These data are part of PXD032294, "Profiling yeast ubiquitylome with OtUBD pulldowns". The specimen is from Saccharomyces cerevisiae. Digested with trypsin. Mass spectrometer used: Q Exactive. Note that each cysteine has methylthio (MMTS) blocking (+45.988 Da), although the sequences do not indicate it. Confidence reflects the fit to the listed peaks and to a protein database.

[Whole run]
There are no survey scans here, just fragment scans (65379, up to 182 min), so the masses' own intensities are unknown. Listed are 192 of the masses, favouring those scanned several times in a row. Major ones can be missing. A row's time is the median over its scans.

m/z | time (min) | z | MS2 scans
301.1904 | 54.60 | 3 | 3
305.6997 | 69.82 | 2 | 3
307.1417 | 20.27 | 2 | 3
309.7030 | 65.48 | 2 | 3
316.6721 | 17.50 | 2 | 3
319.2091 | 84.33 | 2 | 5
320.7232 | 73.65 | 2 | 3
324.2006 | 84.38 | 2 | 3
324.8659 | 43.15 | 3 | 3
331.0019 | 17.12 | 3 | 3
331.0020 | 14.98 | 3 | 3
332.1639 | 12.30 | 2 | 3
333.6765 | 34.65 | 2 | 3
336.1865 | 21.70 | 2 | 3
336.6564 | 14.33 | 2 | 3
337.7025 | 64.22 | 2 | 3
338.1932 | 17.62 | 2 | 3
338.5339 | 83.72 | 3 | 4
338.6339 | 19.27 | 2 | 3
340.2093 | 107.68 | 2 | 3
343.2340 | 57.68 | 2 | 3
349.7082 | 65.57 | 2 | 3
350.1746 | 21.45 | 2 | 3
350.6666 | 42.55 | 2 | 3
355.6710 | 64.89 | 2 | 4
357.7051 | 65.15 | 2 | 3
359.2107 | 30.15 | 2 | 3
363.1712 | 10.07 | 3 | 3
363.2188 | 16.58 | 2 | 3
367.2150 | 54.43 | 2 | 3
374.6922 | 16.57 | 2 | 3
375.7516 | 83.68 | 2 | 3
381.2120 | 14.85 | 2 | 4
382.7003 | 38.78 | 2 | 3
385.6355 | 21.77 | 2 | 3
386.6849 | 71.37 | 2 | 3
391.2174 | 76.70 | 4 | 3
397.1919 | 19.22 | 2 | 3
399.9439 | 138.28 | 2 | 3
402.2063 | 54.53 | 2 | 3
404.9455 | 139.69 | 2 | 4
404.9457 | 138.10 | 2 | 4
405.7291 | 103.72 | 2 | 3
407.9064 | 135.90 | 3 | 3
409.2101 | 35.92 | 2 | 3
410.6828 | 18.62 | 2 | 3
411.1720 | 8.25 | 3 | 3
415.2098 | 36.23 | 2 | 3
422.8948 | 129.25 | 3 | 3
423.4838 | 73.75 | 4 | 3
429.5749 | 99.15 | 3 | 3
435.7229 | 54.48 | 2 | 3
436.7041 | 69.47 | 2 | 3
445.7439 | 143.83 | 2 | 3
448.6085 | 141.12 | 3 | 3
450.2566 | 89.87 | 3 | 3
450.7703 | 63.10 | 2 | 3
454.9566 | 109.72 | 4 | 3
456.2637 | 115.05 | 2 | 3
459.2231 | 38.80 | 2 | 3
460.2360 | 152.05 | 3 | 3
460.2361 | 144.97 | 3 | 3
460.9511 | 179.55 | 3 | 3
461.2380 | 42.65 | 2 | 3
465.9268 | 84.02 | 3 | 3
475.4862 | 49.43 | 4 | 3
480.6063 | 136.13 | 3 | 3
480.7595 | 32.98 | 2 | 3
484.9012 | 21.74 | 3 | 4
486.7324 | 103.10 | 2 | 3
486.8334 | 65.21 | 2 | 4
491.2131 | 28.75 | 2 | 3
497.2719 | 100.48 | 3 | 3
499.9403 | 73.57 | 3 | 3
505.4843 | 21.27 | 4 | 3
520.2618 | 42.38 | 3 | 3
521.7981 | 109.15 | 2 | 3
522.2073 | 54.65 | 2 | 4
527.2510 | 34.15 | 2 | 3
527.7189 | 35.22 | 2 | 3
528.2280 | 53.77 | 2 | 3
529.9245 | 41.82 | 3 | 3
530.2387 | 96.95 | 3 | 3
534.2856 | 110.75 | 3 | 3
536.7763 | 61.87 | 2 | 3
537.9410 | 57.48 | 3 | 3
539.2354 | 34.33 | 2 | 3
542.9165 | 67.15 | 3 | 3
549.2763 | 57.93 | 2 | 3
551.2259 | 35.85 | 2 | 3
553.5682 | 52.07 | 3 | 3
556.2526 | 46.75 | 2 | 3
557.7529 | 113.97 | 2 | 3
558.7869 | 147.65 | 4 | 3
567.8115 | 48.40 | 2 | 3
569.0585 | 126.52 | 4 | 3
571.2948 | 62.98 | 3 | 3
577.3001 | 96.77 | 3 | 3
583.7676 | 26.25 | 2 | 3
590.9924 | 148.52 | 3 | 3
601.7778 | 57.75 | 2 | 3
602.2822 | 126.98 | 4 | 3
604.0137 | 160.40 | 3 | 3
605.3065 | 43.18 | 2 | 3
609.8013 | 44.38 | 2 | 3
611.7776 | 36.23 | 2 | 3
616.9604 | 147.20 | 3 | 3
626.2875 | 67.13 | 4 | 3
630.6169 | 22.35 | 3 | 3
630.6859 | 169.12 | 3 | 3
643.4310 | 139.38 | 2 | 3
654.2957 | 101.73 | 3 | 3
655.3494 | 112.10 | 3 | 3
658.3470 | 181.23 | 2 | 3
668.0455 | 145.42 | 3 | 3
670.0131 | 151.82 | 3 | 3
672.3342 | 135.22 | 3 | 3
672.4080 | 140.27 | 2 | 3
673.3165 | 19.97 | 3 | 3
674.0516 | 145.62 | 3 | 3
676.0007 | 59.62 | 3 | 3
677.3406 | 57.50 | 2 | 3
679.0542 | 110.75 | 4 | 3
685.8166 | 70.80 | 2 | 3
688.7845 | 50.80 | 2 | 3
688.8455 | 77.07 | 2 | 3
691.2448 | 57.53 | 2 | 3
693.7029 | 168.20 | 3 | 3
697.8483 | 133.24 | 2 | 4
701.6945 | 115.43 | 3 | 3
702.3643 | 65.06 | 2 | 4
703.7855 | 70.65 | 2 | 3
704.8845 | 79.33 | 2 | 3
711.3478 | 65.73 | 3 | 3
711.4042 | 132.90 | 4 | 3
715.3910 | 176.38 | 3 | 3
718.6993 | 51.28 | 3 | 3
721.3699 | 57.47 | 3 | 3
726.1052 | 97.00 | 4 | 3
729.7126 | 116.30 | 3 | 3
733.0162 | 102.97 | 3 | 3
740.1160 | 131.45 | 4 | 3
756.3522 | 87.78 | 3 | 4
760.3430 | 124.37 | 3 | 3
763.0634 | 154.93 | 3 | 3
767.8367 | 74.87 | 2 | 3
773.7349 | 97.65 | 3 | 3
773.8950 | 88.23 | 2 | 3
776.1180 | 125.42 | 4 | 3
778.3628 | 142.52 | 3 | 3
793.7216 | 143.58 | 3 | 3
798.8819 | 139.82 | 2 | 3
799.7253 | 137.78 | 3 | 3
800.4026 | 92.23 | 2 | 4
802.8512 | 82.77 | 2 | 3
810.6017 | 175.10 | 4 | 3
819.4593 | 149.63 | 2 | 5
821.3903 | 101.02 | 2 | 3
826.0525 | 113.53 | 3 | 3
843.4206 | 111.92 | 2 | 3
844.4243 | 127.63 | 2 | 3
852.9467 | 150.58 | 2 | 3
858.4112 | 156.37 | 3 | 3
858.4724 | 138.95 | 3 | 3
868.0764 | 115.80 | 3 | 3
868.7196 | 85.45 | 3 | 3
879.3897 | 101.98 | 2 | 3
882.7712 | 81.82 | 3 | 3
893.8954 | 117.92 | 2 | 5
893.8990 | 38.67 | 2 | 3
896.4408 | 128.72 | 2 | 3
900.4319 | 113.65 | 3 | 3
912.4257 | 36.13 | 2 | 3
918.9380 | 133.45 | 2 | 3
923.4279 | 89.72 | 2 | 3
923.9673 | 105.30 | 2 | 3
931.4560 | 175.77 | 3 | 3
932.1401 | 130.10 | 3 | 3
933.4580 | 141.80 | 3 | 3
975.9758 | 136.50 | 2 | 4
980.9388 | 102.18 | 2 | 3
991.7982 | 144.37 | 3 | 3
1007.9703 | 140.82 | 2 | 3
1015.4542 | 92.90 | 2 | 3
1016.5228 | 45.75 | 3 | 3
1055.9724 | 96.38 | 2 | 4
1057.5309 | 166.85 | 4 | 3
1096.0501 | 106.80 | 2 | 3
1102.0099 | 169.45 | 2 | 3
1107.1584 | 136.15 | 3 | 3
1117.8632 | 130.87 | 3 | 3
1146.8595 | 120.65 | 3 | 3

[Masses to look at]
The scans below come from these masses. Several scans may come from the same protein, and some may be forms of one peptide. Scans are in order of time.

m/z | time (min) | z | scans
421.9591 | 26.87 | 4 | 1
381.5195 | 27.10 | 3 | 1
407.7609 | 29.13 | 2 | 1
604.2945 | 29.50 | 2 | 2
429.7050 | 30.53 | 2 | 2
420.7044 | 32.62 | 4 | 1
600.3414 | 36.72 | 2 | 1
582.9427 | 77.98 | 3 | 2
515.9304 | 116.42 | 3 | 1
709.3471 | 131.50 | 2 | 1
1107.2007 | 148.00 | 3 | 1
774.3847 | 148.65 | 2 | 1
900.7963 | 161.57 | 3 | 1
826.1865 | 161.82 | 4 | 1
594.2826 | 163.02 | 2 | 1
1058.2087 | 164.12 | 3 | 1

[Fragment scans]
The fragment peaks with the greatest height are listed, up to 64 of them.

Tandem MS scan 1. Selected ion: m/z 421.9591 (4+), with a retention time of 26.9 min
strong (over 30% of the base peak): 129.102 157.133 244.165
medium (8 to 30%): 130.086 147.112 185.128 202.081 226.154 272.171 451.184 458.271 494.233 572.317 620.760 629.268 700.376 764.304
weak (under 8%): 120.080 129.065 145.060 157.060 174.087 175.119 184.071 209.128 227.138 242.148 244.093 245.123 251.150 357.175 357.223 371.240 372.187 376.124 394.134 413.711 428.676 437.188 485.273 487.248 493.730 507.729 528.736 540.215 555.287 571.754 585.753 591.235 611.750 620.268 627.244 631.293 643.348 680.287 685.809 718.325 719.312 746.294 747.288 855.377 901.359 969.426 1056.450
Fragment ions: 147.112 y1 +K | 244.165 y2 +P | 487.248 y4 +QD | 185.128 b2 +AL | 129.102 y1-H2O | 130.086 y1-NH3 | 226.154 y2-H2O | 227.138 y2-NH3 | 157.133 a2 | 357.175 LQD internal | 494.233 HLQD internal
Hits:
* ALSNSNHSHHLQDPK (confidence 0.90)
Source protein: Translation initiation factor eIF2B subunit gamma (GCD1, P09032)
Probably mixed in: GSGANSVPR, 2+, precursor 422.72. Ions: 145.060 b2 | 175.119 y1 | 202.081 b3 | 272.171 y2 | 371.240 y3 | 458.271 y4 | 572.317 y5 | 643.348 y6 | 700.376 y7

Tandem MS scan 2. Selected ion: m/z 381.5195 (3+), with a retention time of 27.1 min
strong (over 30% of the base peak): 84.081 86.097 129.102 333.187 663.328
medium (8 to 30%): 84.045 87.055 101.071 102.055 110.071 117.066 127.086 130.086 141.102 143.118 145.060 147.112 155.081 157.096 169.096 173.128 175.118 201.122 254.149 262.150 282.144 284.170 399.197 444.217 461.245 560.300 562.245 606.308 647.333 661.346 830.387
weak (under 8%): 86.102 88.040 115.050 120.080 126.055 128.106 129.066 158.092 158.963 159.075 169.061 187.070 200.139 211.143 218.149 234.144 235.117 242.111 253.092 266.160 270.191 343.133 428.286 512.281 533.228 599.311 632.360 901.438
Fragment ions: 147.112 y1 +K | 284.170 y2 +H | 399.197 y3 +D | 512.281 y4 +L | 599.311 y5 +S | 830.387 y8 +SGS | 901.438 y9 +A | 145.060 b2 +SG | 242.111 b3 +P | 129.102 y1-H2O | 130.086 y1-NH3 | 266.160 y2-H2O | 117.066 a2 | 84.081 immonium K-NH3 | 86.097 immonium L/I | 88.040 immonium D | 110.071 immonium H
Hits:
* SGPASGSSLDHK (confidence 0.99)
Source protein: Protein APA1 (APA1, P16550)

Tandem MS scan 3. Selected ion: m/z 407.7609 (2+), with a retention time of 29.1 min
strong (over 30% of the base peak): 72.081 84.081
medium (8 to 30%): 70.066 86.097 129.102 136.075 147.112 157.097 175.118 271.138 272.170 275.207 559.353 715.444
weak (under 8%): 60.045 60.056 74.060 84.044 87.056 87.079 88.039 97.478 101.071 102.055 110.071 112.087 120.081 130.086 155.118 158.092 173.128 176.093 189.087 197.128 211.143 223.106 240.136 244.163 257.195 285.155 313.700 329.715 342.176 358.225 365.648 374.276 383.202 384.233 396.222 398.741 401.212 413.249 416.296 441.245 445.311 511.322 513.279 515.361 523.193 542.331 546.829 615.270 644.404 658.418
Fragment ions: 147.112 y1 +K | 275.207 y2 +K | 374.276 y3 +V | 445.311 y4 +A | 559.353 y5 +N | 658.418 y6 +V | 329.715 y6²⁺ | 715.444 y7 +G | 358.225 y7²⁺ | 157.097 b2 +VG | 441.245 b5 +VNA | 130.086 y1-NH3 | 257.195 y2-H2O | 542.331 y5-NH3 | 129.102 a2 | 413.249 a5 | 271.138 GVN internal | 285.155 VNA internal | 342.176 GVNA internal | 72.081 immonium V | 84.081 immonium K-NH3 | 87.056 immonium N
Hits:
* VGVNAVKK (confidence 0.99)
Source protein: Pyruvate carboxylase 2 (PYC2, P32327)

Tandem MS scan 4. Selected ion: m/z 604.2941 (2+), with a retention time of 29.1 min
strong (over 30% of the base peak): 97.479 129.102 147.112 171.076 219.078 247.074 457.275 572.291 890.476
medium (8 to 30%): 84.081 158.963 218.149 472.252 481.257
Fragment ions: 147.112 y1 +K | 218.149 y2 +A | 457.275 y5 +PAA | 890.476 y9 | 481.257 y10²⁺ +A | 247.074 b2 +DM | 129.102 y1-H2O | 472.252 y10-H2O²⁺ | 219.078 a2 | 572.291 precursor-CH4SO²⁺ | 84.081 immonium K-NH3
Hits:
* DMAGTM[Oxidation]KPAAAK (confidence 0.90)
Source protein: Pyruvate carboxylase 2 (PYC2, P32327) (or a close relative)

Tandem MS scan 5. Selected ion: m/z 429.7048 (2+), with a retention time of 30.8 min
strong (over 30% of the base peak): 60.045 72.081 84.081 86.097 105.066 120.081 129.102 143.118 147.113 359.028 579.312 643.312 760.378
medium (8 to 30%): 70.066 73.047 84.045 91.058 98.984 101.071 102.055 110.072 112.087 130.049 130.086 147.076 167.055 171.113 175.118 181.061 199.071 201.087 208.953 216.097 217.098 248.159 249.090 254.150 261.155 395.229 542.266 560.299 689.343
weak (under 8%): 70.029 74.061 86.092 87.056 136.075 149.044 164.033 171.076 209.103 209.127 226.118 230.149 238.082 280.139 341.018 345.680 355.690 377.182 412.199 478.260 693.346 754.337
Fragment ions: 147.113 y1 +K | 248.159 y2 +T | 395.229 y3 +F | 542.266 y4 +M[Oxidation] | 643.312 y5 +T | 216.097 b2 +SQ | 129.102 y1-H2O | 130.086 y1-NH3 | 230.149 y2-H2O | 579.312 y5-CH4SO | 754.337 y6-NH3 | 377.182 y6-H2O²⁺ | 199.071 b2-NH3 | 60.045 a1 | 74.061 immonium T | 84.045 immonium Q-NH3 | 84.081 immonium K-NH3 | 101.071 immonium Q | 120.081 immonium F
Hits:
* SQTM[Oxidation]FTK (confidence 0.99)
Source protein: Translation initiation factor eIF2B subunit gamma (GCD1, P09032)

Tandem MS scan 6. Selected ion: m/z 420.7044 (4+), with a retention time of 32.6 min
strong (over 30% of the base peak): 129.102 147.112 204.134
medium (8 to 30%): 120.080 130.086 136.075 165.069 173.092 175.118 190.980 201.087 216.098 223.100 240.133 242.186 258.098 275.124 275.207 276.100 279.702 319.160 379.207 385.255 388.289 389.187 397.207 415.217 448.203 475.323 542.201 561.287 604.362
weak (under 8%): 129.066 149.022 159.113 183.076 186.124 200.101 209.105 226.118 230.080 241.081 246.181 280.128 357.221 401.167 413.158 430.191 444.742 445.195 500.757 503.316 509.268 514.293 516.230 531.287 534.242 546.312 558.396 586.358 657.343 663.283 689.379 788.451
Fragment ions: 147.112 y1 +K | 204.134 y2 +G | 319.160 y3 +D | 448.203 y4 +E | 561.287 y5 +L | 689.379 y6 +K | 444.742 y8²⁺ +AQ | 275.124 b2 +HH | 534.242 b5 +TSA | 663.283 b6 +E | 129.102 y1-H2O | 130.086 y1-NH3 | 186.124 y2-H2O | 430.191 y4-H2O | 445.195 b4-H2O | 223.100 b4-H2O²⁺ | 516.230 b5-H2O | 401.167 AEEA internal
Hits:
* HHTSAEEAQKLEDGK (confidence 0.99)
Source protein: Pre-mRNA-splicing factor ATP-dependent RNA helicase PRP43 (PRP43, P53131)

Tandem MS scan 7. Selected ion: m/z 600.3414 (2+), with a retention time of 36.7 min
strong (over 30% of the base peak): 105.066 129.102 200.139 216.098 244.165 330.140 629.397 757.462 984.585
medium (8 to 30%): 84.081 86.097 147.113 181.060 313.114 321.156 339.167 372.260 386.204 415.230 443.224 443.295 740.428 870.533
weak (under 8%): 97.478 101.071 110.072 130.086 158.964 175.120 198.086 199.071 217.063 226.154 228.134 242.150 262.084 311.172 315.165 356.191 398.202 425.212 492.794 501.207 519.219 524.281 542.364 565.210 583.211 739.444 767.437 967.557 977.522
Fragment ions: 147.113 y1 +K | 244.165 y2 +P | 372.260 y3 +K | 443.295 y4 +A | 542.364 y5 +V | 629.397 y6 +S | 757.462 y7 +Q | 870.533 y8 +I | 984.585 y9 +N | 492.794 y9²⁺ | 216.098 b2 +SQ | 330.140 b3 +N | 443.224 b4 +I | 129.102 y1-H2O | 130.086 y1-NH3 | 226.154 y2-H2O | 739.444 y7-H2O | 740.428 y7-NH3 | 967.557 y9-NH3 | 198.086 b2-H2O | 199.071 b2-NH3 | 313.114 b3-NH3 | 425.212 b4-H2O | 415.230 a4 | 200.139 AK internal | 228.134 NI internal | 242.150 IQ internal | 315.165 QSV internal | 356.191 QNI internal | 386.204 QSVA internal | 84.081 immonium K-NH3 | 86.097 immonium L/I | 101.071 immonium Q
Hits:
* SQNIQSVAKPK (confidence 0.99)
Source protein: Pyruvate carboxylase 2 (PYC2, P32327)

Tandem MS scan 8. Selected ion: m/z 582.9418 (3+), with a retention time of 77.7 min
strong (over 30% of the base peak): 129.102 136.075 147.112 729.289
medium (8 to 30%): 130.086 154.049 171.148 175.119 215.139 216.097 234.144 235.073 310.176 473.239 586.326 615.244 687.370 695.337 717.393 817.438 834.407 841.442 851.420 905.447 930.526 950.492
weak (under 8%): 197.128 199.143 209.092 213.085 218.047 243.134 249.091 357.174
Fragment ions: 147.112 y1 +K | 310.176 y2 +Y | 473.239 y3 +Y | 586.326 y4 +I | 687.370 y5 +T | 834.407 y6 +M[Oxidation] | 905.447 y7 +A | 615.244 b5 | 729.289 b6 +N | 129.102 y1-H2O | 130.086 y1-NH3 | 841.442 y7-CH4SO | 197.128 TI-H2O internal | 215.139 TI internal | 249.091 M[Oxidation]T internal | 136.075 immonium Y
Hits:
* NRDDNNLAM[Oxidation]TIYYK (confidence 0.99)
Source protein: Translation initiation factor eIF2B subunit gamma (GCD1, P09032)

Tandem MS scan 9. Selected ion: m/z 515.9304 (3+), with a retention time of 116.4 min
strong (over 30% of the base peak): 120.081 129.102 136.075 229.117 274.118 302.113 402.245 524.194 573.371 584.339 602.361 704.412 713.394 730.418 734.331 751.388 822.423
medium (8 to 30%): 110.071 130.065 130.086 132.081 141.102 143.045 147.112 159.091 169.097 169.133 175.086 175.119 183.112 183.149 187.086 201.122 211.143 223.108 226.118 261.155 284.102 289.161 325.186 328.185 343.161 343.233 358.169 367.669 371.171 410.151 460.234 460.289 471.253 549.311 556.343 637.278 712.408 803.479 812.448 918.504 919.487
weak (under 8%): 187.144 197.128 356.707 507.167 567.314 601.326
Fragment ions: 147.112 y1 +K | 261.155 y2 +N | 410.151 y3 +C | 524.194 y4 +N | 637.278 y5 +I | 734.331 y6 +P | 367.669 y6²⁺ | 358.169 b3 +KND | 471.253 b4 +L | 584.339 b5 +I | 812.448 b7 +LD | 129.102 y1-H2O | 130.086 y1-NH3 | 507.167 y4-NH3 | 226.118 b2-NH3 | 567.314 b5-NH3 | 556.343 a5
Hits:
* KNDLILDPINCNK (confidence 0.99)
Source protein: Translation initiation factor eIF2B subunit gamma (GCD1, P09032)

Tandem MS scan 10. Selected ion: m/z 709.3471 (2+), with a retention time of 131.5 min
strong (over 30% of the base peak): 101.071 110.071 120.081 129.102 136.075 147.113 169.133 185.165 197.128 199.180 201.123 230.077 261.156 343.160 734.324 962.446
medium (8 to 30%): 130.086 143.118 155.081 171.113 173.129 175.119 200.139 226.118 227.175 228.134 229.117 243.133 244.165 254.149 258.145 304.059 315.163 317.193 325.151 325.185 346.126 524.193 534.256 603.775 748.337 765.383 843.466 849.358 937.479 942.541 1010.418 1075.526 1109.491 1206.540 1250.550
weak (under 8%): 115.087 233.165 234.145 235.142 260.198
Compared with scan 9, this peptide measures about 128.09 Da lighter. Shared peaks include scan 9's y1, y2, y4 and y6. Shifted by that mass: scan 9's b3 to 230.077 (b2 here), b4 to 343.160 (b3 here).
Fragment ions: 147.113 y1 +K | 261.156 y2 +N | 524.193 y4 +NC | 734.324 y6 +PI | 849.358 y7 +D | 962.446 y8 +L | 1075.526 y9 +I | 230.077 b2 +ND | 343.160 b3 +L | 129.102 y1-H2O | 130.086 y1-NH3 | 325.151 b3-H2O | 315.163 a3 | 325.185 PIN internal
Hits:
* NDLILDPINCNK (confidence 0.99)
Source protein: Translation initiation factor eIF2B subunit gamma (GCD1, P09032)

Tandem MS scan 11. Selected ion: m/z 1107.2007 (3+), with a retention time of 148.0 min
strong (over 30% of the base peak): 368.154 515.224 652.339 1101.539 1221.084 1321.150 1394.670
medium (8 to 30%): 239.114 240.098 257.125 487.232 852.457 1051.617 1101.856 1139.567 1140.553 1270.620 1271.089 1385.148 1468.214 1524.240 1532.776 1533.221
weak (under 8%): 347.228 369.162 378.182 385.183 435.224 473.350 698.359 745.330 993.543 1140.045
Fragment ions: 652.339 y5 | 993.543 y8 +LLD | 852.457 y14²⁺ | 1139.567 y19²⁺ | 1221.084 y20²⁺ +Y | 1270.620 y21²⁺ +V | 1321.150 y22²⁺ +T | 1394.670 y23²⁺ +F | 1468.214 y24²⁺ +F | 257.125 b2 +QQ | 385.183 b3 +Q | 239.114 b2-H2O | 240.098 b2-NH3 | 368.154 b3-NH3 | 515.224 b4-NH3 | 1101.539 precursor-NH3³⁺
Hits:
* QQQFFTVYSENEDSERQPILLDVYSQR (confidence 0.90)
Source protein: Translation initiation factor eIF2B subunit gamma (GCD1, P09032)

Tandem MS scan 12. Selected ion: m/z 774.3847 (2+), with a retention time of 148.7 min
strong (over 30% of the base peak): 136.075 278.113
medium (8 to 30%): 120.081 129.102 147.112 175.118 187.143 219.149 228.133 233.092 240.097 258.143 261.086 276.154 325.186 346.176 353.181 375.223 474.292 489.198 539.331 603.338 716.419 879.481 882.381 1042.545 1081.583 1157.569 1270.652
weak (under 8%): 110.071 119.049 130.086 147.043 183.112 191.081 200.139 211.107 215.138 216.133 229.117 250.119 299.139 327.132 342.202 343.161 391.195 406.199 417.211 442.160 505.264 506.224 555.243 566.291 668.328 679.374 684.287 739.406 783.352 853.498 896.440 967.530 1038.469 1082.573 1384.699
Fragment ions: 147.112 y1 +K | 276.154 y2 +E | 375.223 y3 +V | 474.292 y4 +V | 603.338 y5 +E | 716.419 y6 +L | 879.481 y7 +Y | 1042.545 y8 +Y | 1157.569 y9 +D | 1270.652 y10 +L | 1384.699 y11 +N | 278.113 b2 +YN | 391.195 b3 +L | 506.224 b4 +D | 129.102 y1-H2O | 130.086 y1-NH3 | 258.143 y2-H2O | 261.086 b2-NH3 | 489.198 b4-NH3 | 250.119 a2 | 200.139 NL-CO internal | 228.133 NL internal | 229.117 LD internal | 299.139 YY-CO internal | 327.132 YY internal | 342.202 LEV internal | 343.161 NLD internal | 406.199 YLE internal | 442.160 DYY internal | 505.264 YLEV internal | 555.243 LDYY internal | 136.075 immonium Y
Hits:
* YNLDYYLEVVEK (confidence 0.99)
Source protein: Pyruvate carboxylase 2 (PYC2, P32327)

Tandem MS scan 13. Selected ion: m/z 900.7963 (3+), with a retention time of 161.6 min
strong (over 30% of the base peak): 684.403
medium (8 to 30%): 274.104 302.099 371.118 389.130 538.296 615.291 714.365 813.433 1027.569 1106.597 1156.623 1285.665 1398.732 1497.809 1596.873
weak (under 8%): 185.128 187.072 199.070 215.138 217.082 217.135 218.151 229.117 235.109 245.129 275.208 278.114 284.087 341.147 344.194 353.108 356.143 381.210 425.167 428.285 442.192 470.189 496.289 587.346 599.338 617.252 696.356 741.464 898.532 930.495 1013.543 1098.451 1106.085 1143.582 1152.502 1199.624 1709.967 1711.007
Fragment ions: 275.208 y2 +KK | 587.346 y5 +PSQ | 684.403 y6 +P | 898.532 y8 +TL | 1027.569 y9 +E | 1156.623 y10 +E | 1285.665 y11 +E | 1398.732 y12 +L | 1497.809 y13 +V | 1596.873 y14 +V | 1709.967 y15 +L | 1106.085 y20²⁺ | 302.099 b3 +DGE | 389.130 b4 +S | 284.087 b3-H2O | 371.118 b4-H2O | 470.189 b5-H2O | 274.104 a3 | 187.072 GE internal | 199.070 ES-H2O internal | 215.138 TL internal | 217.082 ES internal | 229.117 DL internal | 344.194 SQK internal | 538.296 PPSQK internal | 1106.597 y20²⁺+i
Hits:
* DGESVDASDLLVVLEEETLPPSQKK via the M+2 peak (confidence 0.99)
Source protein: Pyruvate carboxylase 2 (PYC2, P32327)

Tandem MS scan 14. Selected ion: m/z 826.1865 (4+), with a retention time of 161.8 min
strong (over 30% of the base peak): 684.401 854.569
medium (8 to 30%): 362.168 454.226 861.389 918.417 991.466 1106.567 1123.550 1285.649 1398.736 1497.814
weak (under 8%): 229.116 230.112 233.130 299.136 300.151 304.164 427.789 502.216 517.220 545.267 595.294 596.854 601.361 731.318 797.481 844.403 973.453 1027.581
Fragment ions: 684.401 y6 | 797.481 y7 +L | 1027.581 y9 +ET | 1285.649 y11 +EE | 1398.736 y12 +L | 1497.814 y13 +V | 362.168 b3 +DVF | 991.466 b9 | 973.453 b9-H2O | 731.318 b14-NH3²⁺ | 844.403 b16-NH3²⁺ | 229.116 DL internal
Hits:
* DVFIKDGESVDASDLLVVLEEETLPPSQKK via the M+1 peak (confidence 0.90)
Source protein: Pyruvate carboxylase 2 (PYC2, P32327)

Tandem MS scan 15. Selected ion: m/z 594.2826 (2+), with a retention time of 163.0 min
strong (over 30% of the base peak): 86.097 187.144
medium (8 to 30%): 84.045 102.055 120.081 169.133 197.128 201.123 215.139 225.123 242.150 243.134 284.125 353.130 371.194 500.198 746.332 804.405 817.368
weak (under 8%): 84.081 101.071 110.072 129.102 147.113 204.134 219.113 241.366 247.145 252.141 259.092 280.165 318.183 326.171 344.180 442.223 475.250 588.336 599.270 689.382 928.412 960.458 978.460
Fragment ions: 147.113 y1 +K | 204.134 y2 +G | 353.130 y3 +C | 500.198 y4 +F | 599.270 y5 +V | 746.332 y6 +F | 817.368 y7 +A | 243.134 b2 +[Acetyl]-SI | 371.194 b3 +Q | 442.223 b4 +A | 129.102 y1-H2O | 928.412 y8-NH3 | 225.123 b2-H2O | 102.055 a1 | 215.139 a2 | 219.113 AF internal | 242.150 IQ internal | 247.145 FV internal | 318.183 AFV internal | 84.045 immonium Q-NH3 | 84.081 immonium K-NH3 | 86.097 immonium L/I | 101.071 immonium Q | 120.081 immonium F
Hits:
* [Acetyl]-SIQAFVFCGK (confidence 0.99)
Source protein: Translation initiation factor eIF2B subunit gamma (GCD1, P09032)

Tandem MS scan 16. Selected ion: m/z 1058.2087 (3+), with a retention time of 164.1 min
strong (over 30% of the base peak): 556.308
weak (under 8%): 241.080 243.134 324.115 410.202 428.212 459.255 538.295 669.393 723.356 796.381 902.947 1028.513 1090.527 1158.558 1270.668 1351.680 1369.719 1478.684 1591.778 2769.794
Fragment ions: 459.255 y4 | 556.308 y5 +P | 669.393 y6 +L | 1028.513 y9 +EET | 1270.668 y11 +LE | 1369.719 y12 +V | 1090.527 b10 | 1478.684 b14 | 1591.778 b15 +L | 796.381 b15²⁺ | 538.295 y5-H2O | 243.134 LE internal | 410.202 PPSQ internal
Hits:
* DVFIKDGESVDASDLLVVLEEETLPPSQK (confidence 0.90)
Source protein: Pyruvate carboxylase 2 (PYC2, P32327)

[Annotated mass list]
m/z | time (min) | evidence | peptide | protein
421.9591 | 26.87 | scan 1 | ALSNSNHSHHLQDPK | GCD1
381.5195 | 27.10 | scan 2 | SGPASGSSLDHK | APA1
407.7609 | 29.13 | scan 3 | VGVNAVKK | PYC2
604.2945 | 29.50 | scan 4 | DMAGTM[Oxidation]KPAAAK | PYC2 (or a close relative)
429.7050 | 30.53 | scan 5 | SQTM[Oxidation]FTK | GCD1
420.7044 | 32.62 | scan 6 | HHTSAEEAQKLEDGK | PRP43
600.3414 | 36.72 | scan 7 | SQNIQSVAKPK | PYC2
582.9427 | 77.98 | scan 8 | NRDDNNLAM[Oxidation]TIYYK | GCD1
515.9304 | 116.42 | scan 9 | KNDLILDPINCNK | GCD1
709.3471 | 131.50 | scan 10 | NDLILDPINCNK | GCD1
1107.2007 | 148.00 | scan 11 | QQQFFTVYSENEDSERQPILLDVYSQR | GCD1
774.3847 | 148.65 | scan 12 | YNLDYYLEVVEK | PYC2
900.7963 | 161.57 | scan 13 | DGESVDASDLLVVLEEETLPPSQKK via the M+2 peak | PYC2
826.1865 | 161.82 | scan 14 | DVFIKDGESVDASDLLVVLEEETLPPSQKK via the M+1 peak | PYC2
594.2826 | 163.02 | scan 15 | [Acetyl]-SIQAFVFCGK | GCD1
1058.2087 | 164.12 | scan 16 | DVFIKDGESVDASDLLVVLEEETLPPSQK | PYC2

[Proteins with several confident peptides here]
- Scans 1, 5, 8, 9, 10, 11 and 15: 7 peptides of Translation initiation factor eIF2B subunit gamma (GCD1, P09032). These scans cover residues 2-11, 125-139, 189-202, 219-245, 346-358 and 413-419 of its 578 residues.
- Scans 3, 4, 7, 12, 13, 14 and 16: 7 peptides of Pyruvate carboxylase 2 (PYC2, P32327). These scans cover residues 683-690, 712-723, 736-747, 1085-1095 and 1151-1180 of its 1180 residues. 1 of the peptides could also come from a close relative.